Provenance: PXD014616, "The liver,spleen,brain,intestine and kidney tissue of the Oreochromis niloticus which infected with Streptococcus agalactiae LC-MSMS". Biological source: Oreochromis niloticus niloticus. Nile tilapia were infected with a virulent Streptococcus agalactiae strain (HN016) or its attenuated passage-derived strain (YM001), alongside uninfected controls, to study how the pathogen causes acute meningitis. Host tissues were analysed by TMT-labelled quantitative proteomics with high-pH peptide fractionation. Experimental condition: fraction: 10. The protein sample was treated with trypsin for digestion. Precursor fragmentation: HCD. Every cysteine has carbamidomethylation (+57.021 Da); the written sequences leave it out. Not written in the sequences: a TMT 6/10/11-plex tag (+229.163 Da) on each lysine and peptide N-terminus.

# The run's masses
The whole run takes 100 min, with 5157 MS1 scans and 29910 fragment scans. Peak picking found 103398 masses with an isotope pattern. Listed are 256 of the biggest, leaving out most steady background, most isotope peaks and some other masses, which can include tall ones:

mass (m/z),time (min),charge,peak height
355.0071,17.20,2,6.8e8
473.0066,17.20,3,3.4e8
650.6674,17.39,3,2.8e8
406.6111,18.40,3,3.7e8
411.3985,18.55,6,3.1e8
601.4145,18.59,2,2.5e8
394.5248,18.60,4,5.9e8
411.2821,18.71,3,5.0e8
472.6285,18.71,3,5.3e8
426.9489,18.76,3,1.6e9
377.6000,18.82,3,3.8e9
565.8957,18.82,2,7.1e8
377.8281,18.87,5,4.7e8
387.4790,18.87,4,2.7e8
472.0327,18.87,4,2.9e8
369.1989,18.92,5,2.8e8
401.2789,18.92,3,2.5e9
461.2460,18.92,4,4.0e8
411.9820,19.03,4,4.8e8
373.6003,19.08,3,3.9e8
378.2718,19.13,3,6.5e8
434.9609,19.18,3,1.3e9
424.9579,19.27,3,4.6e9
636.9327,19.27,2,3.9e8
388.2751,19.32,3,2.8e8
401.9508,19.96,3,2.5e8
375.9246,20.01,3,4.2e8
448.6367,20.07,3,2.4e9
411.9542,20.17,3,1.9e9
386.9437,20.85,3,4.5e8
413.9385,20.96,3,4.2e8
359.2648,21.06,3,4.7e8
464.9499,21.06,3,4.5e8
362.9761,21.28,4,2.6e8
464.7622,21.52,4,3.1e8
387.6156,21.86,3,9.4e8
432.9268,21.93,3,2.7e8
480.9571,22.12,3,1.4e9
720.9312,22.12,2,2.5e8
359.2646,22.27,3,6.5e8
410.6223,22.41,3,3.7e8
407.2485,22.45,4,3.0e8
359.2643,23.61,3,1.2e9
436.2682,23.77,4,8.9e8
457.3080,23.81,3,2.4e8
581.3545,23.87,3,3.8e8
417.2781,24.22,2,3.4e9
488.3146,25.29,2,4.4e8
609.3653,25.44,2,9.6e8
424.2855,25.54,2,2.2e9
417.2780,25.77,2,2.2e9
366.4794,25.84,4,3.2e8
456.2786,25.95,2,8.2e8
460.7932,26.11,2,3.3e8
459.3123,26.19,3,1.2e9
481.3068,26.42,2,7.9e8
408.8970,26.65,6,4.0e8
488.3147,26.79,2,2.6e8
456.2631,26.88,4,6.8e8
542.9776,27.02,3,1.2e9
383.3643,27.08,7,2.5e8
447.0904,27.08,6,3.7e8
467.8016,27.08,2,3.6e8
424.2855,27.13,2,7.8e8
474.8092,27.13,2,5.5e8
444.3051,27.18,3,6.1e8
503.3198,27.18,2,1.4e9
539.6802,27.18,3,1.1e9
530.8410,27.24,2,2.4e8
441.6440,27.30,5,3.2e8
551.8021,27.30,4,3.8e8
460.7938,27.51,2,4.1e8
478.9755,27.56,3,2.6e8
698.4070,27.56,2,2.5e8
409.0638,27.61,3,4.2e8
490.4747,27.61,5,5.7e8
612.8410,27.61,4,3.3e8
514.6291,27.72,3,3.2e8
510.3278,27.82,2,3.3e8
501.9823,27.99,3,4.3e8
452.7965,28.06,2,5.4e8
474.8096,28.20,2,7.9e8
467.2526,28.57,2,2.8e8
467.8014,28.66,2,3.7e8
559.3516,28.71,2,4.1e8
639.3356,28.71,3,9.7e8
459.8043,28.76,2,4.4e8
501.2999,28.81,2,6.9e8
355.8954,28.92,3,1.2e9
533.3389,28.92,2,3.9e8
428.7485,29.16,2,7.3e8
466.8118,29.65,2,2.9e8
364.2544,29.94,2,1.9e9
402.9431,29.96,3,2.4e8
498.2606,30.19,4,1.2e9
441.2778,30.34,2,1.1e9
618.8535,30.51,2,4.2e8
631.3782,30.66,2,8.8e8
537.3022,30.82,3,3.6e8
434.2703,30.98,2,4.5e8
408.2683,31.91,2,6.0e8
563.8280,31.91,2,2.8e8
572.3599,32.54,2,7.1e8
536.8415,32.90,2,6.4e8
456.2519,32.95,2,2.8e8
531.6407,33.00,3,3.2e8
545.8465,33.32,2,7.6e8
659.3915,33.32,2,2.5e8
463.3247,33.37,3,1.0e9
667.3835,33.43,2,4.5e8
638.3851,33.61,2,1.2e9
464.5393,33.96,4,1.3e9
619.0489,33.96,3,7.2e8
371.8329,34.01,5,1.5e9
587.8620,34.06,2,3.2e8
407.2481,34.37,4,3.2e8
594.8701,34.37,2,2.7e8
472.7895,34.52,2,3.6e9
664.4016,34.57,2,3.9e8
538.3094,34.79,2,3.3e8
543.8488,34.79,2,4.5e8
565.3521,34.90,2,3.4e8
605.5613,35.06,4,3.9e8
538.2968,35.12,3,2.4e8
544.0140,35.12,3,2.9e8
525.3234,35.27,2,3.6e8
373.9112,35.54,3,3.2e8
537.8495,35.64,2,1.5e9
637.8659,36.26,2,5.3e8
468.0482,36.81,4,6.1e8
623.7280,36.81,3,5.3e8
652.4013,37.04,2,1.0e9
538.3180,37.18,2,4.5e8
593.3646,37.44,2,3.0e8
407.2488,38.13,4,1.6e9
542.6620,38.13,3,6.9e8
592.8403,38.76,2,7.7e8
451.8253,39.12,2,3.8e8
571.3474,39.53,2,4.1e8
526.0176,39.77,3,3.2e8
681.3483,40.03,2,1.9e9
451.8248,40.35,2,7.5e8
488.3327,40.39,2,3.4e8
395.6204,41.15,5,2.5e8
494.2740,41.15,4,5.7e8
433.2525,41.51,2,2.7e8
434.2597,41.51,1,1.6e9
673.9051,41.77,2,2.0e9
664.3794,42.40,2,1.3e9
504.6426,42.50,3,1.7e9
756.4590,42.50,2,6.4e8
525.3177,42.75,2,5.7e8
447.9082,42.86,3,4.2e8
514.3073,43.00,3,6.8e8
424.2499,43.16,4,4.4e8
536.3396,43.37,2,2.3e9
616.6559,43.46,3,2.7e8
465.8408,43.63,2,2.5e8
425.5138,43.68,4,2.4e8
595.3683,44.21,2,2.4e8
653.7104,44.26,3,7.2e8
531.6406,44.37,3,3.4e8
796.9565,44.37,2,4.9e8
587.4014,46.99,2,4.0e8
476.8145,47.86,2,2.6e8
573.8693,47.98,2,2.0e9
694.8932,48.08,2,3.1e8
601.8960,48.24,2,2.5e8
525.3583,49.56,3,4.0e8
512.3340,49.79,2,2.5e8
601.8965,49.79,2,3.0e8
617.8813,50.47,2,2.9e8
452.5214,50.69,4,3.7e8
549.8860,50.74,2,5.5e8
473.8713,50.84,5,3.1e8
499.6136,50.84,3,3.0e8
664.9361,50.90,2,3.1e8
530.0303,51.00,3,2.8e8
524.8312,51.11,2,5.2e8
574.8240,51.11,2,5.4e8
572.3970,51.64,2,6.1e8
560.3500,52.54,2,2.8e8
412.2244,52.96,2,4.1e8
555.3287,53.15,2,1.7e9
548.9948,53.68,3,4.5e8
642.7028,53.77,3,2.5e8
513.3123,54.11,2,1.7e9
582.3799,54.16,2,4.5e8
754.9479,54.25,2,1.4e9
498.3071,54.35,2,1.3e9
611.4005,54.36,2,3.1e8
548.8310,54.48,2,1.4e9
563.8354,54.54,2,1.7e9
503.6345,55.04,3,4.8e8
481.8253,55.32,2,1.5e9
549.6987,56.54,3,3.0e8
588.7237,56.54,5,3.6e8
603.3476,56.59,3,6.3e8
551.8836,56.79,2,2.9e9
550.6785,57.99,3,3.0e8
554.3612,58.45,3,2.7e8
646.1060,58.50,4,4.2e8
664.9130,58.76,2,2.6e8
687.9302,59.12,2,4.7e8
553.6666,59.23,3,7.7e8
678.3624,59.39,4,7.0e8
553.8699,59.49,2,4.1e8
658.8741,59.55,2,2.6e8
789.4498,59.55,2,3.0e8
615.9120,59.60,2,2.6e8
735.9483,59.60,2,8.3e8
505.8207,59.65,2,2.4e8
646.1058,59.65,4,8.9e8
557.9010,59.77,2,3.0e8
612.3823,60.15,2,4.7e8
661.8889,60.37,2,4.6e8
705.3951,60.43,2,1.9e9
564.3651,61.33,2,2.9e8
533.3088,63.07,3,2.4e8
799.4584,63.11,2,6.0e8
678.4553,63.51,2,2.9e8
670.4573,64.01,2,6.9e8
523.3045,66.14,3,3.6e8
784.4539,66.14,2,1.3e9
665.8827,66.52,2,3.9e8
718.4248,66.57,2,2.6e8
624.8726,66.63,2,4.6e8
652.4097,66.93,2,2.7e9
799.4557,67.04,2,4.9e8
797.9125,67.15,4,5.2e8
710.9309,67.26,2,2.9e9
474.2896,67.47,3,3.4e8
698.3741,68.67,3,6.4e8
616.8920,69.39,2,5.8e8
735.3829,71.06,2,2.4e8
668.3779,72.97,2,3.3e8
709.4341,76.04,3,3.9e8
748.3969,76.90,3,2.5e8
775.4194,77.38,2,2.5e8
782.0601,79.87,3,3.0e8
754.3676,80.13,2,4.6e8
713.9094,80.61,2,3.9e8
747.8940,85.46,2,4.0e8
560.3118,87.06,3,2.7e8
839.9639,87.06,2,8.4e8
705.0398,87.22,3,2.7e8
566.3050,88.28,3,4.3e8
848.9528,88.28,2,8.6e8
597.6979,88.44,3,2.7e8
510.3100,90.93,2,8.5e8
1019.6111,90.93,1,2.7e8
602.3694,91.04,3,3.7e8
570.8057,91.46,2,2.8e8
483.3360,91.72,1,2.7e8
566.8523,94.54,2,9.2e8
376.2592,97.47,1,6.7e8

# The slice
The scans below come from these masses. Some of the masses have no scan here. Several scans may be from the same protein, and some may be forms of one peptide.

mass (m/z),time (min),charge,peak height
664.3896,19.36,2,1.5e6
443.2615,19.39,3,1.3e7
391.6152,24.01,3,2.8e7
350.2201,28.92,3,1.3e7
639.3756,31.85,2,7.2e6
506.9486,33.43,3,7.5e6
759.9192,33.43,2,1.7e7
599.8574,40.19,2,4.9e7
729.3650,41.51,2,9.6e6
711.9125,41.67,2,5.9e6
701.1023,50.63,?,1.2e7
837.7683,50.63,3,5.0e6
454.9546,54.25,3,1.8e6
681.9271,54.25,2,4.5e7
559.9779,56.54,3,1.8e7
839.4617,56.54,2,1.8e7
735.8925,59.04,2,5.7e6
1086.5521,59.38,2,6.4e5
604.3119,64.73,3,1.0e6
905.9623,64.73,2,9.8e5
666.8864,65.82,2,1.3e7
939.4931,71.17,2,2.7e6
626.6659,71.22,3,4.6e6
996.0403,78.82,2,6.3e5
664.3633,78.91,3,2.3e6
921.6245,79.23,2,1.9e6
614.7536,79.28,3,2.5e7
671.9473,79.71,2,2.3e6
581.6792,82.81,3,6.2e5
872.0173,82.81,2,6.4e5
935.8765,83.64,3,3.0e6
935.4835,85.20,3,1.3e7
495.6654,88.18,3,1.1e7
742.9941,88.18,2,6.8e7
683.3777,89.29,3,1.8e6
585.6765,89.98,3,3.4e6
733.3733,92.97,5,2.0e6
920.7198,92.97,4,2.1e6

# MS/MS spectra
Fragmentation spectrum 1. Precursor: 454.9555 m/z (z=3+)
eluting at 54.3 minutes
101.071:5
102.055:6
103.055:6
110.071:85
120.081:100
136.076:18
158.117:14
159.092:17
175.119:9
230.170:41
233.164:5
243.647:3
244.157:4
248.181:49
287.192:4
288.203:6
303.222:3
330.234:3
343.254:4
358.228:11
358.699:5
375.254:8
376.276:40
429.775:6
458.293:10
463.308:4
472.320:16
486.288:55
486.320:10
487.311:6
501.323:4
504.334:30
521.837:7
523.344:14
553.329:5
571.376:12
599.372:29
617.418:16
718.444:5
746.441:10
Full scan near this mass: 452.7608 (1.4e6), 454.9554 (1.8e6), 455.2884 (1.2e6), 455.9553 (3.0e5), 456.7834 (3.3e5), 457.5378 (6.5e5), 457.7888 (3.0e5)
Hits:
  GAQLFIQK: 99%
Ions assigned:
- 376.276: y1
- 504.334: y2
- 617.418: y3
- 287.192: b1
- 358.228: b2
- 486.288: b3
- 599.372: b4
- 746.441: b5
- 486.320: y2-H2O
- 487.311: y2-NH3
- 244.157: y2-NH3++
- 330.234: a2
- 458.293: a3
- 571.376: a4
- 718.444: a5
- 101.071: Q immonium
- 120.081: F immonium
- 230.170: whole tag

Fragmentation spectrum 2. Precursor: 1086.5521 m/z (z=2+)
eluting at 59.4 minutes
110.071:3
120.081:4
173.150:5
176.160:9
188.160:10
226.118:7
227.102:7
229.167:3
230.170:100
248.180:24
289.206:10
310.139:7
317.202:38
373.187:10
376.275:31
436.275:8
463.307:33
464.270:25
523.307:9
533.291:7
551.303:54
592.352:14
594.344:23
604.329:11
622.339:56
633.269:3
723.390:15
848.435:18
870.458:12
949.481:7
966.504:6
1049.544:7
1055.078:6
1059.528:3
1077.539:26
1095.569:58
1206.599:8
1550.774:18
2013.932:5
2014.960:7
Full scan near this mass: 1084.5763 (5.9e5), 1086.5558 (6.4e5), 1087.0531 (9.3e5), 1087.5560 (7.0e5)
Hits:
  SFSAPETQPQFMESK: 99%
Ions assigned:
- 376.275: y1
- 463.307: y2
- 592.352: y3
- 723.390: y4
- 870.458: y5
- 1095.569: y7
- 1550.774: y11
- 317.202: b1
- 464.270: b2
- 551.303: b3
- 622.339: b4
- 848.435: b6
- 949.481: b7
- 1077.539: b8
- 1206.599: y8-NH3
- 533.291: b3-H2O
- 604.329: b4-H2O
- 1059.528: b8-H2O
- 289.206: a1
- 436.275: a2
- 523.307: a3
- 594.344: a4
- 1049.544: a8
- 226.118: internal QP
- 227.102: internal PE
- 373.187: internal PQF
- 633.269: internal PQFME
- 120.081: F immonium
- 230.170: whole tag

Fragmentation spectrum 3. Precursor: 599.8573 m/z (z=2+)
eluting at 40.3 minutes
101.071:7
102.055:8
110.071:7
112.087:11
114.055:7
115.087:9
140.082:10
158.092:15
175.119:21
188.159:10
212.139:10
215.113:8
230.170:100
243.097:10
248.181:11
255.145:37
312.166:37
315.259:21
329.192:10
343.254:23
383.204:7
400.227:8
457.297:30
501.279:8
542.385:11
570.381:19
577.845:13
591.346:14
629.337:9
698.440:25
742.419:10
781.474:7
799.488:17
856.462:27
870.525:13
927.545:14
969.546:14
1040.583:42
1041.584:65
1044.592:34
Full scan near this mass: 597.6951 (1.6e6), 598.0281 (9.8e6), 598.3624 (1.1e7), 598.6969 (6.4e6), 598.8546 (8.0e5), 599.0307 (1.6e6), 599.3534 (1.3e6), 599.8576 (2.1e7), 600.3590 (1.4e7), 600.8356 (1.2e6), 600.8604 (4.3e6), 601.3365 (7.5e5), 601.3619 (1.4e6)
Hits:
  LNLQTAGPR: 99%
Ions assigned:
- 175.119: y1
- 329.192: y3
- 400.227: y4
- 501.279: y5
- 629.337: y6
- 742.419: y7
- 856.462: y8
- 343.254: b1
- 457.297: b2
- 570.381: b3
- 698.440: b4
- 799.488: b5
- 870.525: b6
- 927.545: b7
- 158.092: y1-NH3
- 255.145: y2-NH3
- 312.166: y3-NH3
- 383.204: y4-NH3
- 781.474: b5-H2O
- 315.259: a1
- 542.385: a3
- 591.346: p-NH3++
- 101.071: Q immonium
- 112.087: R-NH3 immonium
- 230.170: whole tag

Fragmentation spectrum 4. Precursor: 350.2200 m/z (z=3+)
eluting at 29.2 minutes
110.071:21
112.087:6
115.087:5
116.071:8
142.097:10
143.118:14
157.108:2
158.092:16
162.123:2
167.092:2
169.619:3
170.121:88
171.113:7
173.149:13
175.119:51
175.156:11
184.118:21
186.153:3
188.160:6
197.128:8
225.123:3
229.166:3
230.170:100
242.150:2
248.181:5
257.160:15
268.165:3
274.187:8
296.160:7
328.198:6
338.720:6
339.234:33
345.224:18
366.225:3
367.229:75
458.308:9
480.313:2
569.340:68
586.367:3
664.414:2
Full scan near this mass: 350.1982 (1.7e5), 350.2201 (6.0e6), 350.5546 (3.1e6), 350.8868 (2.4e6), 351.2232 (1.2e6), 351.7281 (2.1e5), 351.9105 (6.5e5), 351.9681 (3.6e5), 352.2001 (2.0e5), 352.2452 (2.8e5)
Hits: none found

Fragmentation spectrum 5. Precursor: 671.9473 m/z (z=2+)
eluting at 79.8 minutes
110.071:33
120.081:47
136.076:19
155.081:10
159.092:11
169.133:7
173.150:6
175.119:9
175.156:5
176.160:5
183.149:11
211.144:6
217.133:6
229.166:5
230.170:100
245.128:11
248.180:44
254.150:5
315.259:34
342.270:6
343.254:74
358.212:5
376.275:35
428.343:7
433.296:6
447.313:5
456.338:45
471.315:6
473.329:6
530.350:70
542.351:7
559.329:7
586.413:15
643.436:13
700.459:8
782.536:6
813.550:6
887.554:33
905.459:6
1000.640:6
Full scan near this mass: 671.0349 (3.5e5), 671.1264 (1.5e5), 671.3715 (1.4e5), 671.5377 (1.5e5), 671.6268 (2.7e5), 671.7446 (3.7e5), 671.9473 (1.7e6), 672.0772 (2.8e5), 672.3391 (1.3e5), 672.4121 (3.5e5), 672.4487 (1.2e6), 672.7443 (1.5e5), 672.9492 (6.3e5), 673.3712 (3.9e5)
Hits:
  IIPFLPGK: 90%
Ions assigned:
- 376.275: y1
- 433.296: y2
- 530.350: y3
- 643.436: y4
- 887.554: y6
- 1000.640: y7
- 343.254: b1
- 456.338: b2
- 700.459: b4
- 813.550: b5
- 315.259: a1
- 428.343: a2
- 155.081: internal PG
- 183.149: internal IP-CO
- 211.144: internal IP
- 217.133: internal PF-CO
- 245.128: internal PF
- 358.212: internal IPF
- 120.081: F immonium
- 230.170: whole tag

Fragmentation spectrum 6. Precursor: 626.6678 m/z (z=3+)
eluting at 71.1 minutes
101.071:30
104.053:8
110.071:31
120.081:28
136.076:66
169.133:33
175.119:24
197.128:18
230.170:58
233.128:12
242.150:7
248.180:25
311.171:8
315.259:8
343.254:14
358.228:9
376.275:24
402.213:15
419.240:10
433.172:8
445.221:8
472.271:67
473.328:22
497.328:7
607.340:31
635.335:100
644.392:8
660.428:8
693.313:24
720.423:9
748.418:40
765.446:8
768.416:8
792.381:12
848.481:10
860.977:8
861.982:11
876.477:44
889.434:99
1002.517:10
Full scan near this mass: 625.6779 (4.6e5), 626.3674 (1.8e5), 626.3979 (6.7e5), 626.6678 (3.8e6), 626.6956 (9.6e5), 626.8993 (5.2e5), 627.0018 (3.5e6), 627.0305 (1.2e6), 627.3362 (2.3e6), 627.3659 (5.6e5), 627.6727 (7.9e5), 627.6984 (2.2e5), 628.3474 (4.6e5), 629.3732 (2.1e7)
Hits:
  GANYLQIPVNCPFR: 99%
Ions assigned:
- 175.119: y1
- 419.240: y3
- 693.313: y5
- 792.381: y6
- 889.434: y7
- 445.221: y7++
- 1002.517: y8
- 358.228: b2
- 472.271: b3
- 635.335: b4
- 748.418: b5
- 876.477: b6
- 402.213: y3-NH3
- 607.340: a4
- 720.423: a5
- 848.481: a6
- 169.133: internal PV-CO
- 197.128: internal PV
- 242.150: internal LQ
- 311.171: internal PVN
- 101.071: Q immonium
- 120.081: F immonium
- 136.076: Y immonium
- 230.170: whole tag

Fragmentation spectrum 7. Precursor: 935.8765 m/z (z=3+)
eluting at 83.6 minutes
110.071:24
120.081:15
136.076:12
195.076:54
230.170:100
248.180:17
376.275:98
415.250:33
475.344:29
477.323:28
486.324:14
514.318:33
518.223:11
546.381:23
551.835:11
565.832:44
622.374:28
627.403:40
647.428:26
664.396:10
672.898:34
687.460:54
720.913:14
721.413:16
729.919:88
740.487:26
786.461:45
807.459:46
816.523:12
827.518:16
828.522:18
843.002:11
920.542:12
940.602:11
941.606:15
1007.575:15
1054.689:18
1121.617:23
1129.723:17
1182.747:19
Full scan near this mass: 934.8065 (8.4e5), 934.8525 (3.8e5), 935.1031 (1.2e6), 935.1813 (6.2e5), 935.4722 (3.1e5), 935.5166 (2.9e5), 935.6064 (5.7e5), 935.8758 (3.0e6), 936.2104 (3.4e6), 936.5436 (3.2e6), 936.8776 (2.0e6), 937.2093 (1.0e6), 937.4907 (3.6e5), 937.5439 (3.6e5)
Hits:
  KAQGTGELTNLLNSICTAVK: 99%
Ions assigned:
- 376.275: y1
- 475.344: y2
- 546.381: y3
- 647.428: y4
- 807.459: y5
- 920.542: y6
- 1007.575: y7
- 1121.617: y8
- 565.832: b7++
- 622.374: b8++
- 672.898: b9++
- 729.919: b10++
- 786.461: b11++
- 843.002: b12++
- 720.913: b10-H2O++
- 230.170: whole tag
- 721.413: b10-H2O++ M+1
Further peaks fit a co-eluting peptide: GQVLISLIQPITK/2 at m/z 934.60, with b2 415.250, y2 477.323, b3 514.318, b4 627.403, y4 687.460, b5 740.487, b6 827.518, b7 940.602

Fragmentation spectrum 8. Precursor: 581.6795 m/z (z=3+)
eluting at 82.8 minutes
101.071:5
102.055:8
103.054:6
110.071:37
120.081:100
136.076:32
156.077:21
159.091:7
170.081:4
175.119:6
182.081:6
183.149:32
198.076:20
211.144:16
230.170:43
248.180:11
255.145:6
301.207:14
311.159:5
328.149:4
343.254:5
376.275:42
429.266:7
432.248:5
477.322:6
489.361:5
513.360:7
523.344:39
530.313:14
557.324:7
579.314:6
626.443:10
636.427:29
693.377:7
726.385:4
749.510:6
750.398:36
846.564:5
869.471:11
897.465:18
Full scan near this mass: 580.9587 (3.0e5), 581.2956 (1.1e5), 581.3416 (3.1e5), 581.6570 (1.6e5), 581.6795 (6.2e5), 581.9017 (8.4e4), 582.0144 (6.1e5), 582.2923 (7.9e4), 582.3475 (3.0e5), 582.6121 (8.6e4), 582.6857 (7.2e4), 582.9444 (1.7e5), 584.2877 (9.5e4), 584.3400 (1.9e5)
Hits:
  AQTYGFPIIFK: 99%
Ions assigned:
- 376.275: y1
- 523.344: y2
- 636.427: y3
- 749.510: y4
- 846.564: y5
- 301.207: b1
- 429.266: b2
- 530.313: b3
- 693.377: b4
- 750.398: b5
- 897.465: b6
- 869.471: a6
- 183.149: internal PI-CO
- 211.144: internal PI
- 101.071: Q immonium
- 120.081: F immonium
- 136.076: Y immonium
- 230.170: whole tag

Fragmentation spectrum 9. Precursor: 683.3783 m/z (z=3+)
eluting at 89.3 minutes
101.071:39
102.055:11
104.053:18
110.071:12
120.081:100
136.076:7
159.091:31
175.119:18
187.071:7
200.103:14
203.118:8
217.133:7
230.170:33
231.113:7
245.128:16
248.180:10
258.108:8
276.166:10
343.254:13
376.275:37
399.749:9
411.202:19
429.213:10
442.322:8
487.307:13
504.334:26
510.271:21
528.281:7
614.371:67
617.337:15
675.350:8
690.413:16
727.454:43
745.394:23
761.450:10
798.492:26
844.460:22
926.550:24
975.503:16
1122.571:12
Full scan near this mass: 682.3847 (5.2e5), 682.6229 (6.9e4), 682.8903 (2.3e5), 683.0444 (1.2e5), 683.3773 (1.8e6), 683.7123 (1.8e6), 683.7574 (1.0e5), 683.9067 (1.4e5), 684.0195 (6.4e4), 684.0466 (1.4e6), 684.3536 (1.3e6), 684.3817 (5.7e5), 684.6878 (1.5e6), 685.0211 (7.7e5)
Hits:
  IVGDLAQFMVQNNLTR: 99%
Ions assigned:
- 175.119: y1
- 276.166: y2
- 617.337: y5
- 745.394: y6
- 844.460: y7
- 975.503: y8
- 1122.571: y9
- 343.254: b1
- 442.322: b2
- 614.371: b4
- 727.454: b5
- 798.492: b6
- 926.550: b7
- 200.103: internal AQ
- 101.071: Q immonium
- 104.053: M immonium
- 120.081: F immonium
- 230.170: whole tag

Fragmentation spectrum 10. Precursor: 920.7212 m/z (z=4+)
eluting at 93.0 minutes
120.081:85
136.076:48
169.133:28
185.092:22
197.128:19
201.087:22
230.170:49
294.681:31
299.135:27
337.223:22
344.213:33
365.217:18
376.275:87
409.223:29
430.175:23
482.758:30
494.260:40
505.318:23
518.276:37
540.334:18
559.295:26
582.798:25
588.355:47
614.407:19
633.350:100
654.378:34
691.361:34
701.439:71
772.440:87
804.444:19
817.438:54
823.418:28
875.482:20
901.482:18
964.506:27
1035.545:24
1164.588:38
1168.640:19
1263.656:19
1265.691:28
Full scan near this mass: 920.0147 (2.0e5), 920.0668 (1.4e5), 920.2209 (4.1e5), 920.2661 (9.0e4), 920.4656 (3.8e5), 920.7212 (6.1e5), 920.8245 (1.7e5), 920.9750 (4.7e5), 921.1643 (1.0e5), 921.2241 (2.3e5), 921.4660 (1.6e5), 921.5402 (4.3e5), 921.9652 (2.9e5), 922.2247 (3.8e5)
Hits:
  NPVNYFAEVEQLAFDPSNM(+15.99)PPGIEPSPDK isolated at M+3: 60%
  NPVNYFAEVEQLAFDP(+15.99)SNMPPGIEPSPDK isolated at M+3: 25%
Ions assigned under the best match:
- 376.275: y1
- 588.355: y3
- 294.681: y3++
- 772.440: y5
- 901.482: y6
- 1168.640: y9
- 1265.691: y10
- 633.350: y10++
- 344.213: b1
- 540.334: b3
- 654.378: b4
- 817.438: b5
- 964.506: b6
- 1035.545: b7
- 1164.588: b8
- 1263.656: b9
- 169.133: internal PV-CO
- 185.092: internal PS
- 197.128: internal PV
- 201.087: internal AE
- 299.135: internal PSN
- 365.217: internal PPGI
- 494.260: internal PPGIE
- 120.081: F immonium
- 136.076: Y immonium
- 230.170: whole tag

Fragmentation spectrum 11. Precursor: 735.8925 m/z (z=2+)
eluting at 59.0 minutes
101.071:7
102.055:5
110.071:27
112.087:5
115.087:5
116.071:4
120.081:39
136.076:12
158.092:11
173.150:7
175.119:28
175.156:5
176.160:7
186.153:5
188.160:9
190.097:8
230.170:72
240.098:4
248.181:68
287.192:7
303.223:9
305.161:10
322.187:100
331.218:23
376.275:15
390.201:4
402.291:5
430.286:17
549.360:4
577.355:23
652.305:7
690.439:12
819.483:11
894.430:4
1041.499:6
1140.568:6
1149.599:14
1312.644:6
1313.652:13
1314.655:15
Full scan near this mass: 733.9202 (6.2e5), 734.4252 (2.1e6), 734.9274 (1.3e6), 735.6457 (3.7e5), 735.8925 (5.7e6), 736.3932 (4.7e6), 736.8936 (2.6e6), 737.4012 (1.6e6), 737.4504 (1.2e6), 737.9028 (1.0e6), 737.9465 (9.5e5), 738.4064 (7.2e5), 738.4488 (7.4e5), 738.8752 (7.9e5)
Hits:
  TVFIEQSDFR: 99%
Ions assigned:
- 175.119: y1
- 322.187: y2
- 652.305: y5
- 894.430: y7
- 1041.499: y8
- 1140.568: y9
- 331.218: b1
- 430.286: b2
- 577.355: b3
- 690.439: b4
- 819.483: b5
- 1149.599: b8
- 158.092: y1-NH3
- 305.161: y2-NH3
- 303.223: a1
- 402.291: a2
- 549.360: a3
- 390.201: internal FIE
- 101.071: Q immonium
- 102.055: E immonium
- 112.087: R-NH3 immonium
- 120.081: F immonium
- 230.170: whole tag

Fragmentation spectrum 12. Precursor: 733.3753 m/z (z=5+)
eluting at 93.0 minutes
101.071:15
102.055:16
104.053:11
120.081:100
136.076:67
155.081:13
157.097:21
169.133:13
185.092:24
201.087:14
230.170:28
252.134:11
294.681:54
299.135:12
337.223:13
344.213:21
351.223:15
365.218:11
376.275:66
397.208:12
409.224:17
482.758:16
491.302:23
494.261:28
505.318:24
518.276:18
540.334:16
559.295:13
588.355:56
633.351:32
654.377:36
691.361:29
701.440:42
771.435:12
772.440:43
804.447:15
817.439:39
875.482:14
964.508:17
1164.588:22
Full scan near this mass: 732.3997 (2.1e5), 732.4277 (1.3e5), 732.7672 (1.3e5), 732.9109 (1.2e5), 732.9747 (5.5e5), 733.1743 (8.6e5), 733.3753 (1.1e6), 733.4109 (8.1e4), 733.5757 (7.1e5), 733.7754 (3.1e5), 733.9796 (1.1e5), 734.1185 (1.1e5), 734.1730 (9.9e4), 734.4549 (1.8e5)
Hits:
  NPVNYFAEVEQLAFDPSNMPPGIEPSPDK isolated at M+2: 85%
Ions assigned:
- 376.275: y1
- 491.302: y2
- 588.355: y3
- 294.681: y3++
- 772.440: y5
- 633.351: y10++
- 344.213: b1
- 540.334: b3
- 654.377: b4
- 817.439: b5
- 964.508: b6
- 1164.588: b8
- 155.081: internal PG
- 157.097: internal PS-CO
- 185.092: internal PS
- 201.087: internal AE
- 252.134: internal PPG
- 299.135: internal PSN
- 365.218: internal PPGI
- 397.208: internal PGIE
- 494.261: internal PPGIE
- 101.071: Q immonium
- 102.055: E immonium
- 104.053: M immonium
- 120.081: F immonium
- 136.076: Y immonium
- 230.170: whole tag

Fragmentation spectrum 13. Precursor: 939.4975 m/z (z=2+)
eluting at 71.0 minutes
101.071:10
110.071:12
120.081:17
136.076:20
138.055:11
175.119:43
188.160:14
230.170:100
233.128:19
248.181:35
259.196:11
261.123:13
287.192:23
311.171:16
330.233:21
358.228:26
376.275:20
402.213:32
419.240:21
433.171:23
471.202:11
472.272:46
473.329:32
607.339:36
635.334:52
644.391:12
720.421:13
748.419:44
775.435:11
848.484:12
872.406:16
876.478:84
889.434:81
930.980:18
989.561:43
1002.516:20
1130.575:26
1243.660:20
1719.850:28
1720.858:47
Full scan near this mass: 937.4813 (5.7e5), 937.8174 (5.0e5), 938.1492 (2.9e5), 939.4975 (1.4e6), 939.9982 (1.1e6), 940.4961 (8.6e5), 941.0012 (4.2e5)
The same neutral mass as scan 6, at another charge and at about the same time. Recurring here: scan 6's b3, b4, b5, b6, y1, y3, y7 and y8.
Hits:
  GANYLQIPVNCPFR: 99%
Ions assigned:
- 175.119: y1
- 419.240: y3
- 889.434: y7
- 1002.516: y8
- 1130.575: y9
- 1243.660: y10
- 287.192: b1
- 358.228: b2
- 472.272: b3
- 635.334: b4
- 748.419: b5
- 876.478: b6
- 989.561: b7
- 402.213: y3-NH3
- 872.406: y7-NH3
- 259.196: a1
- 330.233: a2
- 607.339: a4
- 720.421: a5
- 848.484: a6
- 930.980: p-NH3++
- 311.171: internal PVN
- 471.202: internal PVNC
- 101.071: Q immonium
- 120.081: F immonium
- 136.076: Y immonium
- 230.170: whole tag

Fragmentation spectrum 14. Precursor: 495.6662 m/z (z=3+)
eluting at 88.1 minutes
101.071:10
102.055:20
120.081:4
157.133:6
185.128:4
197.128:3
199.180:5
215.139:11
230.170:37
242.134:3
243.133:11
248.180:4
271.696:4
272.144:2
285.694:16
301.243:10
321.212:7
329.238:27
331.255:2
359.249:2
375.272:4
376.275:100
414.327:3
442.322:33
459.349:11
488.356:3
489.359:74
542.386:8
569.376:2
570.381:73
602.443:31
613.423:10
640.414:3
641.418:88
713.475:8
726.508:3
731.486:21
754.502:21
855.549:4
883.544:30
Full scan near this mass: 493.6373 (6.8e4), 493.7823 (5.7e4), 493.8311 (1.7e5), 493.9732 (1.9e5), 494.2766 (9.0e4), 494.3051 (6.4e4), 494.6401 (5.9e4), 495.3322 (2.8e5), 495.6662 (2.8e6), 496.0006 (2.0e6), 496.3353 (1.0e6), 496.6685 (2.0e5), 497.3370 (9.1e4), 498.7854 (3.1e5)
Hits:
  VLQALELLK: 99%
Ions assigned:
- 376.275: y1
- 489.359: y2
- 602.443: y3
- 731.486: y4
- 329.238: b1
- 442.322: b2
- 570.381: b3
- 641.418: b4
- 754.502: b5
- 883.544: b6
- 359.249: y1-NH3
- 713.475: y4-H2O
- 301.243: a1
- 414.327: a2
- 542.386: a3
- 613.423: a4
- 726.508: a5
- 855.549: a6
- 157.133: internal AL-CO
- 185.128: internal AL
- 215.139: internal LE-CO
- 243.133: internal LE
- 101.071: Q immonium
- 102.055: E immonium
- 230.170: whole tag

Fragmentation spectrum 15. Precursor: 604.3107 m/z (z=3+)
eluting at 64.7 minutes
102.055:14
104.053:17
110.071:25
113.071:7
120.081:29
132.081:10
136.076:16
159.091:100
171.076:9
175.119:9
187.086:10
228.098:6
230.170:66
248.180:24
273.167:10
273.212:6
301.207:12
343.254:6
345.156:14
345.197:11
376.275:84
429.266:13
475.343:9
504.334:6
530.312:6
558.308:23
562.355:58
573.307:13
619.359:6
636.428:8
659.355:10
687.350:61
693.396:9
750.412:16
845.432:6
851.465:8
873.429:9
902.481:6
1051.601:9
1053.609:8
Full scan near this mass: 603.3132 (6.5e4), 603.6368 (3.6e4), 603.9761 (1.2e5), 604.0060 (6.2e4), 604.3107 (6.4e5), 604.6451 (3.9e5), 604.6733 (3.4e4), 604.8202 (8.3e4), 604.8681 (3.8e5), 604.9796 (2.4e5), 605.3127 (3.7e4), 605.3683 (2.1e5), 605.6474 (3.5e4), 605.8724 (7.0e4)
Hits:
  AQEEWSTGMWK: 99%
Ions assigned:
- 376.275: y1
- 562.355: y2
- 693.396: y3
- 750.412: y4
- 851.465: y5
- 301.207: b1
- 429.266: b2
- 558.308: b3
- 687.350: b4
- 873.429: b5
- 273.167: y2-NH3++
- 273.212: a1
- 530.312: a3
- 659.355: a4
- 845.432: a5
- 102.055: E immonium
- 104.053: M immonium
- 159.091: W immonium
- 230.170: whole tag

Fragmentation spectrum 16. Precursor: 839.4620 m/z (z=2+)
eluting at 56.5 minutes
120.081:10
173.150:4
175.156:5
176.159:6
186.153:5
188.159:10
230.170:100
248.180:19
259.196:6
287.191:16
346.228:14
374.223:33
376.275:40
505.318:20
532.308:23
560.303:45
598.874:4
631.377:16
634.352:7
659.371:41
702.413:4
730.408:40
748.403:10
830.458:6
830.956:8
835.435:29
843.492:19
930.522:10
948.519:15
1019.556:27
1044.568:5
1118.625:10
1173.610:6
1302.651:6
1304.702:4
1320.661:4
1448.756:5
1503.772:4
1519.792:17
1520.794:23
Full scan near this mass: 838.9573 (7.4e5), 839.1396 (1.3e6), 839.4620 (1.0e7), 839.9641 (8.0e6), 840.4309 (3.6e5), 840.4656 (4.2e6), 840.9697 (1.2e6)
Hits:
  GSWVALSNEEK: 99%
Ions assigned:
- 376.275: y1
- 505.318: y2
- 748.403: y4
- 835.435: y5
- 948.519: y6
- 1019.556: y7
- 1118.625: y8
- 1304.702: y9
- 287.191: b1
- 374.223: b2
- 560.303: b3
- 659.371: b4
- 730.408: b5
- 843.492: b6
- 930.522: b7
- 1044.568: b8
- 1173.610: b9
- 1302.651: b10
- 259.196: a1
- 346.228: a2
- 532.308: a3
- 631.377: a4
- 702.413: a5
- 830.458: p-H2O++
- 830.956: p-NH3++
- 230.170: whole tag

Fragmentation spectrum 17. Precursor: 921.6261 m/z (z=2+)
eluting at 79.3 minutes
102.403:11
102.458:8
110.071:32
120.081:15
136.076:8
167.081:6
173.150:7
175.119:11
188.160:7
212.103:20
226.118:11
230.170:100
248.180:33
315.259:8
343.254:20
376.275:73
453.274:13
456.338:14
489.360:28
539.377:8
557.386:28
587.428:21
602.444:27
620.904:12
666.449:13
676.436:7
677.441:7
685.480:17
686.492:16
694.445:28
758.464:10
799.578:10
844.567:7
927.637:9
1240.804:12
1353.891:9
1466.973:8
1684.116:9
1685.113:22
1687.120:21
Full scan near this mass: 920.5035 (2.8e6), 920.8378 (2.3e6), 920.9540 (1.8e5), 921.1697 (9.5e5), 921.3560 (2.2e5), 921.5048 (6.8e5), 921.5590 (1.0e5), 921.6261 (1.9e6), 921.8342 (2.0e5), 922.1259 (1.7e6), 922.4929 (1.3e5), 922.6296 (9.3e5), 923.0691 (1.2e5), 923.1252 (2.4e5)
Against scan 14, this peptide measures about 357.26 Da heavier. Recurring here: that scan's y1, y2 and y3. Moved by the same mass: that scan's b1 to 686.492 (b2 here), b2 to 799.578 (b3 here), b3 to 927.637 (b4 here), b6 to 1240.804 (b7 here).
Hits:
  KVLQALELLK: 99%
Ions assigned:
- 376.275: y1
- 489.360: y2
- 602.444: y3
- 844.567: y5
- 587.428: b1
- 686.492: b2
- 799.578: b3
- 927.637: b4
- 1240.804: b7
- 620.904: b7++
- 1353.891: b8
- 677.441: b8++
- 1466.973: b9
- 230.170: whole tag

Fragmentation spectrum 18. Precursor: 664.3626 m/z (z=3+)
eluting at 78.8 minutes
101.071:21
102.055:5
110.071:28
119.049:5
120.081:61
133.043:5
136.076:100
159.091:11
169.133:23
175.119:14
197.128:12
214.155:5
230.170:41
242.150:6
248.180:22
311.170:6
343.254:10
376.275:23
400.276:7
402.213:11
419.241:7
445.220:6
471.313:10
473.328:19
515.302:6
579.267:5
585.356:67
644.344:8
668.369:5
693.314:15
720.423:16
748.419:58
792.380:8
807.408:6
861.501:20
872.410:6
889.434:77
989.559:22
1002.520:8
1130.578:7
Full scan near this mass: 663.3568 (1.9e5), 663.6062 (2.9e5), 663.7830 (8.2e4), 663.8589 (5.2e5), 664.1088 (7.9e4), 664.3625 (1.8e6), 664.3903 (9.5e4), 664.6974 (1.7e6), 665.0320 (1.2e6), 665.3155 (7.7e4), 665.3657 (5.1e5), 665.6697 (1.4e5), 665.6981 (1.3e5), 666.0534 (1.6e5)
Against scan 6, the neutral mass is about 113.08 Da heavier. The peaks in common include that scan's y1, y3, y5, y6, y7, y7++ and y8. Moved by the same mass: scan 6's b2 to 471.313 (b3 here), b3 to 585.356 (b4 here), b4 to 748.419 (b5 here), b5 to 861.501 (b6 here), b6 to 989.559 (b7 here).
Hits:
  LGANYLQIPVNCPFR: 99%
Ions assigned:
- 175.119: y1
- 419.241: y3
- 579.267: y4
- 693.314: y5
- 792.380: y6
- 889.434: y7
- 445.220: y7++
- 1002.520: y8
- 1130.578: y9
- 343.254: b1
- 400.276: b2
- 471.313: b3
- 585.356: b4
- 748.419: b5
- 861.501: b6
- 989.559: b7
- 402.213: y3-NH3
- 872.410: y7-NH3
- 720.423: a5
- 169.133: internal PV-CO
- 197.128: internal PV
- 214.155: internal LQ-CO
- 242.150: internal LQ
- 311.170: internal PVN
- 101.071: Q immonium
- 120.081: F immonium
- 133.043: C(cam) immonium
- 136.076: Y immonium
- 230.170: whole tag

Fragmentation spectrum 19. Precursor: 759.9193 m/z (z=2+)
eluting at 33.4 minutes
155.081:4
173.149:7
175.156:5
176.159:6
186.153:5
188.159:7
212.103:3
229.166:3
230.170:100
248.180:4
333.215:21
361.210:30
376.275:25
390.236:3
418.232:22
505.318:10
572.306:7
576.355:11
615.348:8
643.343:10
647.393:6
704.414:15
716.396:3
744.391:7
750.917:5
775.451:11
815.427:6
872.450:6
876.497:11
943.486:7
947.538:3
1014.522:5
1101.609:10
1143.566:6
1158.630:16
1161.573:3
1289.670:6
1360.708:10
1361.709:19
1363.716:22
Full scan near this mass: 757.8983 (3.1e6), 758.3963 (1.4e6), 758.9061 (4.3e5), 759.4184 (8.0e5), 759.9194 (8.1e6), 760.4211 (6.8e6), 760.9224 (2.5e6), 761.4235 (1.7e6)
Hits:
  MGPGATAGAAEK: 99%
Ions assigned:
- 376.275: y1
- 505.318: y2
- 576.355: y3
- 647.393: y4
- 704.414: y5
- 775.451: y6
- 876.497: y7
- 947.538: y8
- 1101.609: y10
- 1158.630: y11
- 361.210: b1
- 418.232: b2
- 572.306: b4
- 643.343: b5
- 744.391: b6
- 815.427: b7
- 872.450: b8
- 943.486: b9
- 1014.522: b10
- 1143.566: b11
- 333.215: a1
- 390.236: a2
- 615.348: a5
- 716.396: a6
- 750.917: p-H2O++
- 155.081: internal GP
- 212.103: internal GPG
- 230.170: whole tag

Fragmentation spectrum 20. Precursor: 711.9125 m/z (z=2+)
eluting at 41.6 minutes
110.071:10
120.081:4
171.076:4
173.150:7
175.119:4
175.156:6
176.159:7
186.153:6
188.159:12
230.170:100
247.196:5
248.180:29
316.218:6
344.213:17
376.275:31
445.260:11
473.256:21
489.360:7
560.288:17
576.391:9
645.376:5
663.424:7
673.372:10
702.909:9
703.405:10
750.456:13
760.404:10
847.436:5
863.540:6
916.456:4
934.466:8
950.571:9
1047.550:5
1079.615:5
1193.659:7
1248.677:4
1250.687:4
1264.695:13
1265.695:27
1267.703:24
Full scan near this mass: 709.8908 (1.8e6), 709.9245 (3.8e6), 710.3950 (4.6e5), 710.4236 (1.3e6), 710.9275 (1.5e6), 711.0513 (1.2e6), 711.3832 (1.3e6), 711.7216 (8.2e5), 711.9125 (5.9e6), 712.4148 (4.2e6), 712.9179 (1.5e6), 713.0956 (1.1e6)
Hits:
  NESLSSSLK: 99%
Ions assigned:
- 376.275: y1
- 489.360: y2
- 576.391: y3
- 663.424: y4
- 750.456: y5
- 863.540: y6
- 950.571: y7
- 1079.615: y8
- 344.213: b1
- 473.256: b2
- 560.288: b3
- 673.372: b4
- 760.404: b5
- 847.436: b6
- 934.466: b7
- 1047.550: b8
- 916.456: b7-H2O
- 316.218: a1
- 445.260: a2
- 645.376: a4
- 702.909: p-H2O++
- 703.405: p-NH3++
- 230.170: whole tag

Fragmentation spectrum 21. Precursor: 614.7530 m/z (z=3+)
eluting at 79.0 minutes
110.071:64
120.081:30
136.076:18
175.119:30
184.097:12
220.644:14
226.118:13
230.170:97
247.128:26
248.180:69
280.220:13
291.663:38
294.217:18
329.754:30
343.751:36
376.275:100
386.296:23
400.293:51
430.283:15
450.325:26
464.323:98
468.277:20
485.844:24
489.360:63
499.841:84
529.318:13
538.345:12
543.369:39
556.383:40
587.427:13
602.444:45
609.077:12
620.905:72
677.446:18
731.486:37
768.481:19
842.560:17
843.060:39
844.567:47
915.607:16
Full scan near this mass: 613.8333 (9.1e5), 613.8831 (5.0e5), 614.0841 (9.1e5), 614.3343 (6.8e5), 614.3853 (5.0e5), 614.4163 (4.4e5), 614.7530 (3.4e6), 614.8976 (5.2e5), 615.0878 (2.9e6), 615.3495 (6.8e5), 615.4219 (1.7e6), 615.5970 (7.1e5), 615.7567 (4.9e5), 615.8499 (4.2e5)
Same neutral mass as scan 17, in a different charge state and at about the same time. Recurring here: that scan's b1, b7++, b8++, y1, y2, y3 and y5.
Hits:
  KVLQALELLK: 99%
Ions assigned:
- 376.275: y1
- 489.360: y2
- 602.444: y3
- 731.486: y4
- 844.567: y5
- 915.607: y6
- 587.427: b1
- 294.217: b1++
- 343.751: b2++
- 400.293: b3++
- 464.323: b4++
- 499.841: b5++
- 556.383: b6++
- 620.905: b7++
- 677.446: b8++
- 609.077: p-NH3+++
- 230.170: whole tag

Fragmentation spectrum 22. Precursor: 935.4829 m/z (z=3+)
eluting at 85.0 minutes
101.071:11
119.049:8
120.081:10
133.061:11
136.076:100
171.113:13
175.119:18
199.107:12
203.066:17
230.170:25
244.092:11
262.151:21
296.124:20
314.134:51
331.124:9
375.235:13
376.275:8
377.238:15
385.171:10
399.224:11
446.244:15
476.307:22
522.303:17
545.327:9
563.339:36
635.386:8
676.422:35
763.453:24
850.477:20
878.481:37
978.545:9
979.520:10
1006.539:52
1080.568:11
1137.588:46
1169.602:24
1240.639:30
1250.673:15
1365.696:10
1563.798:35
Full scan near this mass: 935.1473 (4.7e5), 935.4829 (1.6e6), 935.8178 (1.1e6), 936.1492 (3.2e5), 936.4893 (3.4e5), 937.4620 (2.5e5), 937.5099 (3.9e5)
Hits: none found
A peptide near this m/z would explain some peaks: FVSISDQYAPTDIGTESQIFISR/3 at m/z 935.15, with y1 175.119, y2 262.151, y3 375.235, b2 476.307, y4 522.303, b3 563.339, y5 635.386, b4 676.422, b5 763.453, y7 850.477, b6 878.481, y8 979.520, b7 1006.539, y9 1080.568, y10 1137.588, b8 1169.602, b9 1240.639, y11 1250.673, y12 1365.696, y14 1563.798

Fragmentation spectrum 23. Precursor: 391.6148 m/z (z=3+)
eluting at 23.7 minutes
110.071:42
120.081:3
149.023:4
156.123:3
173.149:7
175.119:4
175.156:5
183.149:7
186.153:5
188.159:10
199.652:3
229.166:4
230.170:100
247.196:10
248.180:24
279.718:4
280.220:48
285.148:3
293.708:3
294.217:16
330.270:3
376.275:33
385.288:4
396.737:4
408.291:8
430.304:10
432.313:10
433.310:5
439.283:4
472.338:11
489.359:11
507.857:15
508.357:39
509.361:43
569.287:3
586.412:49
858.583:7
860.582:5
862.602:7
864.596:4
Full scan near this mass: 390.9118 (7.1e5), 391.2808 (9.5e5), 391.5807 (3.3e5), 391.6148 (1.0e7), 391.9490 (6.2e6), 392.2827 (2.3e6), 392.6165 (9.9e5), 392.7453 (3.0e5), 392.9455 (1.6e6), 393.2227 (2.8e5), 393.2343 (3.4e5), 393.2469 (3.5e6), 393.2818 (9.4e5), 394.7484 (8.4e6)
Hits: unidentified

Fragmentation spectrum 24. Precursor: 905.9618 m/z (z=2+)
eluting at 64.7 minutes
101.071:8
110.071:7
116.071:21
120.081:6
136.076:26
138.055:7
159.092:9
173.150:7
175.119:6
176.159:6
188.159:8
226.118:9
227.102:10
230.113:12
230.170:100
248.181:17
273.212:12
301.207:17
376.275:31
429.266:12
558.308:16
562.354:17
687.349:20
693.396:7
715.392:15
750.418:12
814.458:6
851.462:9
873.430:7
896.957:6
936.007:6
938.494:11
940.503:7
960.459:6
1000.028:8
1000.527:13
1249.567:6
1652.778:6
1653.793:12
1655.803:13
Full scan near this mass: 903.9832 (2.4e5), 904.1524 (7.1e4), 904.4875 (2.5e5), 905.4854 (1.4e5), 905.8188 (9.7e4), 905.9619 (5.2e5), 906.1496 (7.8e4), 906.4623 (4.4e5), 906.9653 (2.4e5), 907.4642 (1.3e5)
The same neutral mass as scan 15, in a different charge state and at about the same time. Recurring here: scan 15's b3, b4, b5, y1, y2, y3, y4 and y5.
Hits:
  AQEEWSTGMWK: 99%
Ions assigned:
- 376.275: y1
- 562.354: y2
- 693.396: y3
- 750.418: y4
- 851.462: y5
- 938.494: y6
- 301.207: b1
- 429.266: b2
- 558.308: b3
- 687.349: b4
- 873.430: b5
- 960.459: b6
- 1249.567: b9
- 273.212: a1
- 896.957: p-H2O++
- 101.071: Q immonium
- 159.092: W immonium
- 230.170: whole tag

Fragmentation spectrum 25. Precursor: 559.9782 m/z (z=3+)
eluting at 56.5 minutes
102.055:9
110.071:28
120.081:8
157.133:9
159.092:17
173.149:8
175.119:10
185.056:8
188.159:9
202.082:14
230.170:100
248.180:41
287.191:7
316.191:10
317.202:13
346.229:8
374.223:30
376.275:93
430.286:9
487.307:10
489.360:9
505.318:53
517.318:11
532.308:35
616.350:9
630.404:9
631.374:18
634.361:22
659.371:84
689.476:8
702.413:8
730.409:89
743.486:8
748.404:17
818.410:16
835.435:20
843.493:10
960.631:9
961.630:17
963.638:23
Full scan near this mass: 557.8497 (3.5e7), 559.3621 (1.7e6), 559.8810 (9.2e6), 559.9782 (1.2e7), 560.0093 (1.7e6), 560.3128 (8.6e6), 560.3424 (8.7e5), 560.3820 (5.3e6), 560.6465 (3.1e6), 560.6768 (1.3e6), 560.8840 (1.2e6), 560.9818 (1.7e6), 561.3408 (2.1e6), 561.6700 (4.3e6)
Same neutral mass as scan 16, at another charge and at about the same time. The peaks in common include that scan's b2, b4, b5, b6, y1, y2, y4 and y5.
Hits:
  GSWVALSNEEK: 99%
Ions assigned:
- 376.275: y1
- 505.318: y2
- 634.361: y3
- 748.404: y4
- 835.435: y5
- 287.191: b1
- 374.223: b2
- 659.371: b4
- 730.409: b5
- 843.493: b6
- 487.307: y2-H2O
- 616.350: y3-H2O
- 818.410: y5-NH3
- 346.229: a2
- 532.308: a3
- 631.374: a4
- 702.413: a5
- 202.082: internal SN
- 102.055: E immonium
- 159.092: W immonium
- 230.170: whole tag

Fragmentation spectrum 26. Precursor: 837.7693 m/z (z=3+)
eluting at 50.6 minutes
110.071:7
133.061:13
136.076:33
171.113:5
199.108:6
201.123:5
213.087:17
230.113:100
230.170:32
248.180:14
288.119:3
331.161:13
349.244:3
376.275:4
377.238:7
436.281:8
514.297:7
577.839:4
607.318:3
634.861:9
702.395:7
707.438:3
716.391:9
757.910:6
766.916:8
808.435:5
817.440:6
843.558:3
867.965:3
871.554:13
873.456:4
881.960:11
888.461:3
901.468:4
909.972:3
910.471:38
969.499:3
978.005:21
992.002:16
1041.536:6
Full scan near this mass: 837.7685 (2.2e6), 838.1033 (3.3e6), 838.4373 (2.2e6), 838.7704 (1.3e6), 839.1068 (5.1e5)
Hits:
  FHKPGENYTTEGYVVTPN: 99%
Ions assigned:
- 133.061: y1
- 230.113: y2
- 331.161: y3
- 377.238: b1
- 514.297: b2
- 871.554: b3
- 436.281: b3++
- 577.839: b6++
- 634.861: b7++
- 716.391: b8++
- 766.916: b9++
- 817.440: b10++
- 881.960: b11++
- 910.471: b12++
- 992.002: b13++
- 1041.536: b14++
- 213.087: y2-NH3
- 757.910: b9-H2O++
- 808.435: b10-H2O++
- 901.468: b12-H2O++
- 349.244: a1
- 843.558: a3
- 171.113: internal TP-CO
- 199.108: internal TP
- 201.123: internal VT
- 288.119: internal TEG
- 110.071: H immonium
- 136.076: Y immonium
- 230.170: whole tag

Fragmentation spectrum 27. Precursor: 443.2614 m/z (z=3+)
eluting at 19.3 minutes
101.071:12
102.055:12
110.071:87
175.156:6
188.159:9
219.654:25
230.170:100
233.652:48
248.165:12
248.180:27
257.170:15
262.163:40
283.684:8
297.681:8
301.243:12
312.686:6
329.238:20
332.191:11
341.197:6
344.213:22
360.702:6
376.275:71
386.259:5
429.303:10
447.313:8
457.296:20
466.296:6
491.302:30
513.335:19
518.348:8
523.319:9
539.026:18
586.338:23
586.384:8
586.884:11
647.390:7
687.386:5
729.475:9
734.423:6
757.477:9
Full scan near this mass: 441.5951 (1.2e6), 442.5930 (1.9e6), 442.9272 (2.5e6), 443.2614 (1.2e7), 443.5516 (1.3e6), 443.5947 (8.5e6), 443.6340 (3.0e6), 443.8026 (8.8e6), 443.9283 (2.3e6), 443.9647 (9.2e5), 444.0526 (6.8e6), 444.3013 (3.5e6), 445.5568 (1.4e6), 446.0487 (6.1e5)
Hits:
  VHGASGVDK: 99%
Ions assigned:
- 376.275: y1
- 491.302: y2
- 647.390: y4
- 734.423: y5
- 329.238: b1
- 466.296: b2
- 233.652: b2++
- 523.319: b3
- 262.163: b3++
- 297.681: b4++
- 341.197: b5++
- 332.191: b5-H2O++
- 360.702: b6-H2O++
- 301.243: a1
- 110.071: H immonium
- 230.170: whole tag

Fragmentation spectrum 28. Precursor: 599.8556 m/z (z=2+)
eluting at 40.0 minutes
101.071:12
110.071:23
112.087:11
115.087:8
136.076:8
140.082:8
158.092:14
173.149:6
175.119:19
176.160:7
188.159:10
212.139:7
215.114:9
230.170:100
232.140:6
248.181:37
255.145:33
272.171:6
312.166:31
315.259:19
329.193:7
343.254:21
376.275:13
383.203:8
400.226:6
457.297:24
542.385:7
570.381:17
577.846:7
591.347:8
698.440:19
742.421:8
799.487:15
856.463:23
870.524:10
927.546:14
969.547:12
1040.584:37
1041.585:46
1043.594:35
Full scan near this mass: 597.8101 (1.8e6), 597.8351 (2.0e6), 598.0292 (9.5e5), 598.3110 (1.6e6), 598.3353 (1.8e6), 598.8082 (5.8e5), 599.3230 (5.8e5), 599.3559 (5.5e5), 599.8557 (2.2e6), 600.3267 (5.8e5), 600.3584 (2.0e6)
Same precursor as scan 3 and at about the same time. Recurring here: that scan's b5, b6, b7, y1, y3, y4, y7 and y8.
Hits:
  LNLQTAGPR: 99%
Ions assigned:
- 175.119: y1
- 272.171: y2
- 329.193: y3
- 400.226: y4
- 742.421: y7
- 856.463: y8
- 343.254: b1
- 457.297: b2
- 570.381: b3
- 698.440: b4
- 799.487: b5
- 870.524: b6
- 927.546: b7
- 158.092: y1-NH3
- 255.145: y2-NH3
- 312.166: y3-NH3
- 383.203: y4-NH3
- 315.259: a1
- 542.385: a3
- 591.347: p-NH3++
- 101.071: Q immonium
- 112.087: R-NH3 immonium
- 230.170: whole tag

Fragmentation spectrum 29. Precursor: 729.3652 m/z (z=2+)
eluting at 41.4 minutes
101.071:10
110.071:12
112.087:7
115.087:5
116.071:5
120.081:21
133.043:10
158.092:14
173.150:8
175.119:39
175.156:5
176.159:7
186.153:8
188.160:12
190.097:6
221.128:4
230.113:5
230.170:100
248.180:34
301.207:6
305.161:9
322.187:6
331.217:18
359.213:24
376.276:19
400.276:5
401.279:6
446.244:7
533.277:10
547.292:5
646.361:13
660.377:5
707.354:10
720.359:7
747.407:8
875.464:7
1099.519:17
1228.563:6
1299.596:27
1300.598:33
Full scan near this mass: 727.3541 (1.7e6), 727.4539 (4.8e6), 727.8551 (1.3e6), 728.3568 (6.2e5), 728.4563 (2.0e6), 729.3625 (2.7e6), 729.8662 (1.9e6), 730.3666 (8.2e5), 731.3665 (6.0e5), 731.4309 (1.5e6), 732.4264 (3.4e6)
Hits:
  ESSLTQCTFR: 99%
Ions assigned:
- 175.119: y1
- 322.187: y2
- 1099.519: y9
- 359.213: b1
- 446.244: b2
- 533.277: b3
- 646.361: b4
- 747.407: b5
- 875.464: b6
- 158.092: y1-NH3
- 305.161: y2-NH3
- 331.217: a1
- 720.359: p-H2O++
- 101.071: Q immonium
- 112.087: R-NH3 immonium
- 120.081: F immonium
- 133.043: C(cam) immonium
- 230.170: whole tag

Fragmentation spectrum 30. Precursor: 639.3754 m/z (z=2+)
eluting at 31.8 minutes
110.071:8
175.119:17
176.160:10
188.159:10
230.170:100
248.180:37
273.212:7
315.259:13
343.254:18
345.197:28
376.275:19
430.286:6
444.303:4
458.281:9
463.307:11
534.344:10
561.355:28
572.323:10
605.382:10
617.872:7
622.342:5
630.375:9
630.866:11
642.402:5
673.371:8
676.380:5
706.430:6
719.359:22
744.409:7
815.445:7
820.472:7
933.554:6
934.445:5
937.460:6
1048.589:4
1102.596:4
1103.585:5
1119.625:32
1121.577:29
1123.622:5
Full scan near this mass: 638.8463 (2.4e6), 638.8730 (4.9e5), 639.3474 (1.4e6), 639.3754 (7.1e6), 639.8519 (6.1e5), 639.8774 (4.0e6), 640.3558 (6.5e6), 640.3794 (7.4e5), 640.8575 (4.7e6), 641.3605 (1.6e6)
Hits:
  DLNTAASK: 99%
Ions assigned:
- 376.275: y1
- 463.307: y2
- 534.344: y3
- 605.382: y4
- 706.430: y5
- 820.472: y6
- 933.554: y7
- 345.197: b1
- 458.281: b2
- 572.323: b3
- 673.371: b4
- 744.409: b5
- 815.445: b6
- 430.286: a2
- 630.375: p-H2O++
- 630.866: p-NH3++
- 230.170: whole tag

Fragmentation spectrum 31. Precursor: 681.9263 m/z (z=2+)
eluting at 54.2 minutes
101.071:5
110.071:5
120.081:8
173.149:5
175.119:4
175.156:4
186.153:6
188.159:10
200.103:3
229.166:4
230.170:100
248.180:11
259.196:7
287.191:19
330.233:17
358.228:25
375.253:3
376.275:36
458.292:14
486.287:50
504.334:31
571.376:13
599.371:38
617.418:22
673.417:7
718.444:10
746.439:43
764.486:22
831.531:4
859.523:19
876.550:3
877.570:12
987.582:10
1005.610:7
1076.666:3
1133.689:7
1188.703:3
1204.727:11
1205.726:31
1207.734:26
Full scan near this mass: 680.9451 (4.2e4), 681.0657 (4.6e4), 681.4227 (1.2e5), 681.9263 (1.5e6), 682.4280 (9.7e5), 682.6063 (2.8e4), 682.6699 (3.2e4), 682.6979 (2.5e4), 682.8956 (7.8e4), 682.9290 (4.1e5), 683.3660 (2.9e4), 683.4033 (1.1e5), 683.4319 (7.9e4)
The same neutral mass as scan 1, at another charge and at about the same time. Recurring here: scan 1's b1, b2, b3, b4, b5, y1, y2 and y3.
Hits:
  GAQLFIQK: 99%
Ions assigned:
- 376.275: y1
- 504.334: y2
- 617.418: y3
- 764.486: y4
- 877.570: y5
- 1076.666: y7
- 287.191: b1
- 358.228: b2
- 486.287: b3
- 599.371: b4
- 746.439: b5
- 859.523: b6
- 987.582: b7
- 259.196: a1
- 330.233: a2
- 458.292: a3
- 571.376: a4
- 718.444: a5
- 831.531: a6
- 673.417: p-NH3++
- 200.103: internal AQ
- 101.071: Q immonium
- 120.081: F immonium
- 230.170: whole tag

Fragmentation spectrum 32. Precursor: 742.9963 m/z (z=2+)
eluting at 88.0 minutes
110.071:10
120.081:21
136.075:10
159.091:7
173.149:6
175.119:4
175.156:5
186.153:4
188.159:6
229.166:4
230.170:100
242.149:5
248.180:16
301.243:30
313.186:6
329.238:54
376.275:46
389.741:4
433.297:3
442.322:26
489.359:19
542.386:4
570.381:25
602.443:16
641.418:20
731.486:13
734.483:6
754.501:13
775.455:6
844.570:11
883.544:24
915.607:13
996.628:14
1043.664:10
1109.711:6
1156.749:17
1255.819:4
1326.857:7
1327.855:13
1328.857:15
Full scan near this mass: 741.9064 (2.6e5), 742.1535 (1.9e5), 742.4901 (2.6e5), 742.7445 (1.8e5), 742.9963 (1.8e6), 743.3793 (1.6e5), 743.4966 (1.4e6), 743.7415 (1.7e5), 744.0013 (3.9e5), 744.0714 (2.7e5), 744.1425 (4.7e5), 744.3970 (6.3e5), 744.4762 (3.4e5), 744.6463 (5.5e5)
Same neutral mass as scan 14, at another charge and at about the same time. The peaks in common include that scan's b3, b4, b5, b6, y1, y2, y3 and y4.
Hits:
  VLQALELLK: 99%
Ions assigned:
- 376.275: y1
- 489.359: y2
- 602.443: y3
- 731.486: y4
- 844.570: y5
- 915.607: y6
- 1043.664: y7
- 1156.749: y8
- 329.238: b1
- 442.322: b2
- 570.381: b3
- 641.418: b4
- 754.501: b5
- 883.544: b6
- 996.628: b7
- 1109.711: b8
- 301.243: a1
- 542.386: a3
- 734.483: p-NH3++
- 242.149: internal LQ
- 313.186: internal LQA
- 230.170: whole tag

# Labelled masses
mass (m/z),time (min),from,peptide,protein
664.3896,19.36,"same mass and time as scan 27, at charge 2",VHGASGVDK,QARS1
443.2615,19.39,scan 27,VHGASGVDK,QARS1
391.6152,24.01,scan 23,unassigned,-
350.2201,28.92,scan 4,unassigned,-
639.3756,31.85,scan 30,DLNTAASK,Pyruvate carboxylase (A0A669BVF8)
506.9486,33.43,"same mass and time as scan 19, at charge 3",MGPGATAGAAEK,"a variant or close relative of RAB1A, member RAS oncogene family b (A0A669ELX0)"
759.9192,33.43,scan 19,MGPGATAGAAEK,"a variant or close relative of RAB1A, member RAS oncogene family b (A0A669ELX0)"
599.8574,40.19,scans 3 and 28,LNLQTAGPR,CAT
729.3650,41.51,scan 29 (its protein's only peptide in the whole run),ESSLTQCTFR,Soluble scavenger receptor cysteine-rich domain-containing protein SSC5D (I3KDX6) (rests on one peptide)
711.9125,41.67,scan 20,NESLSSSLK,QARS1
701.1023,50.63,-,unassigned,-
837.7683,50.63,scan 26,FHKPGENYTTEGYVVTPN,QARS1
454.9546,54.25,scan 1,GAQLFIQK,CAT
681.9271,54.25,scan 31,GAQLFIQK,CAT
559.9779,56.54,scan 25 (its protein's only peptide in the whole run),GSWVALSNEEK,COX4I1 (rests on one peptide)
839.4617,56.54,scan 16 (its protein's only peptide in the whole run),GSWVALSNEEK,COX4I1 (rests on one peptide)
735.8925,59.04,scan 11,TVFIEQSDFR,QARS1
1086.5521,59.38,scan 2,SFSAPETQPQFMESK,CAT
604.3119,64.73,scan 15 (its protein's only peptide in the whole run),AQEEWSTGMWK,scamp4 (rests on one peptide)
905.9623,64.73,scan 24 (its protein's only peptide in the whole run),AQEEWSTGMWK,scamp4 (rests on one peptide)
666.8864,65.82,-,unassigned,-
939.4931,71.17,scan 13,GANYLQIPVNCPFR,CAT
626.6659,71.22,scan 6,GANYLQIPVNCPFR,CAT
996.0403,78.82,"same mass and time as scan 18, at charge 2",LGANYLQIPVNCPFR,CAT
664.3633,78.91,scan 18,LGANYLQIPVNCPFR,CAT
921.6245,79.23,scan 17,KVLQALELLK,rps19
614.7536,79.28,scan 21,KVLQALELLK,rps19
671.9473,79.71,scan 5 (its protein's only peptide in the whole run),IIPFLPGK,SH3PXD2A (rests on one peptide)
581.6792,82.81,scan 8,AQTYGFPIIFK,Pyruvate carboxylase (A0A669BVF8)
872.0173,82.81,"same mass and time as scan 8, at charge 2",AQTYGFPIIFK,Pyruvate carboxylase (A0A669BVF8)
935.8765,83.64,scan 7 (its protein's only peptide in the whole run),KAQGTGELTNLLNSICTAVK,fbp1b (rests on one peptide)
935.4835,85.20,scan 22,unassigned,-
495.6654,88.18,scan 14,VLQALELLK,rps19
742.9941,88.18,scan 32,VLQALELLK,rps19
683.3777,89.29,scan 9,IVGDLAQFMVQNNLTR,Pyruvate carboxylase (A0A669BVF8)
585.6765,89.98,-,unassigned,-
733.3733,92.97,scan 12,NPVNYFAEVEQLAFDPSNMPPGIEPSPDK isolated at M+2,CAT
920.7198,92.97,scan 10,NPVNYFAEVEQLAFDPSNM(+15.99)PPGIEPSPDK isolated at M+3 (site uncertain),CAT

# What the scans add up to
- Scans 1, 2, 3, 6, 10, 12, 13, 18, 28 and 31: 6 peptides of Catalase (CAT, I3K4Z4). These scans cover residues 39-47, 332-360, 377-391, 419-433 and 570-577 of its 628 residues.
- Scans 8, 9 and 30: 3 peptides of Pyruvate carboxylase (PC, A0A669BVF8). These scans cover residues 214-224, 465-472 and 943-958 of its 1209 residues.
- Scans 11, 20, 26 and 27: 4 peptides of Glutamine--tRNA ligase (QARS1, A0A669EGU5). These scans cover residues 24-32, 41-49, 232-249 and 612-621 of its 776 residues.
- Scans 14, 17, 21 and 32: 2 peptides of Small ribosomal subunit protein eS19 (rps19, I3KGW5). These scans cover residues 119-128 of its 163 residues.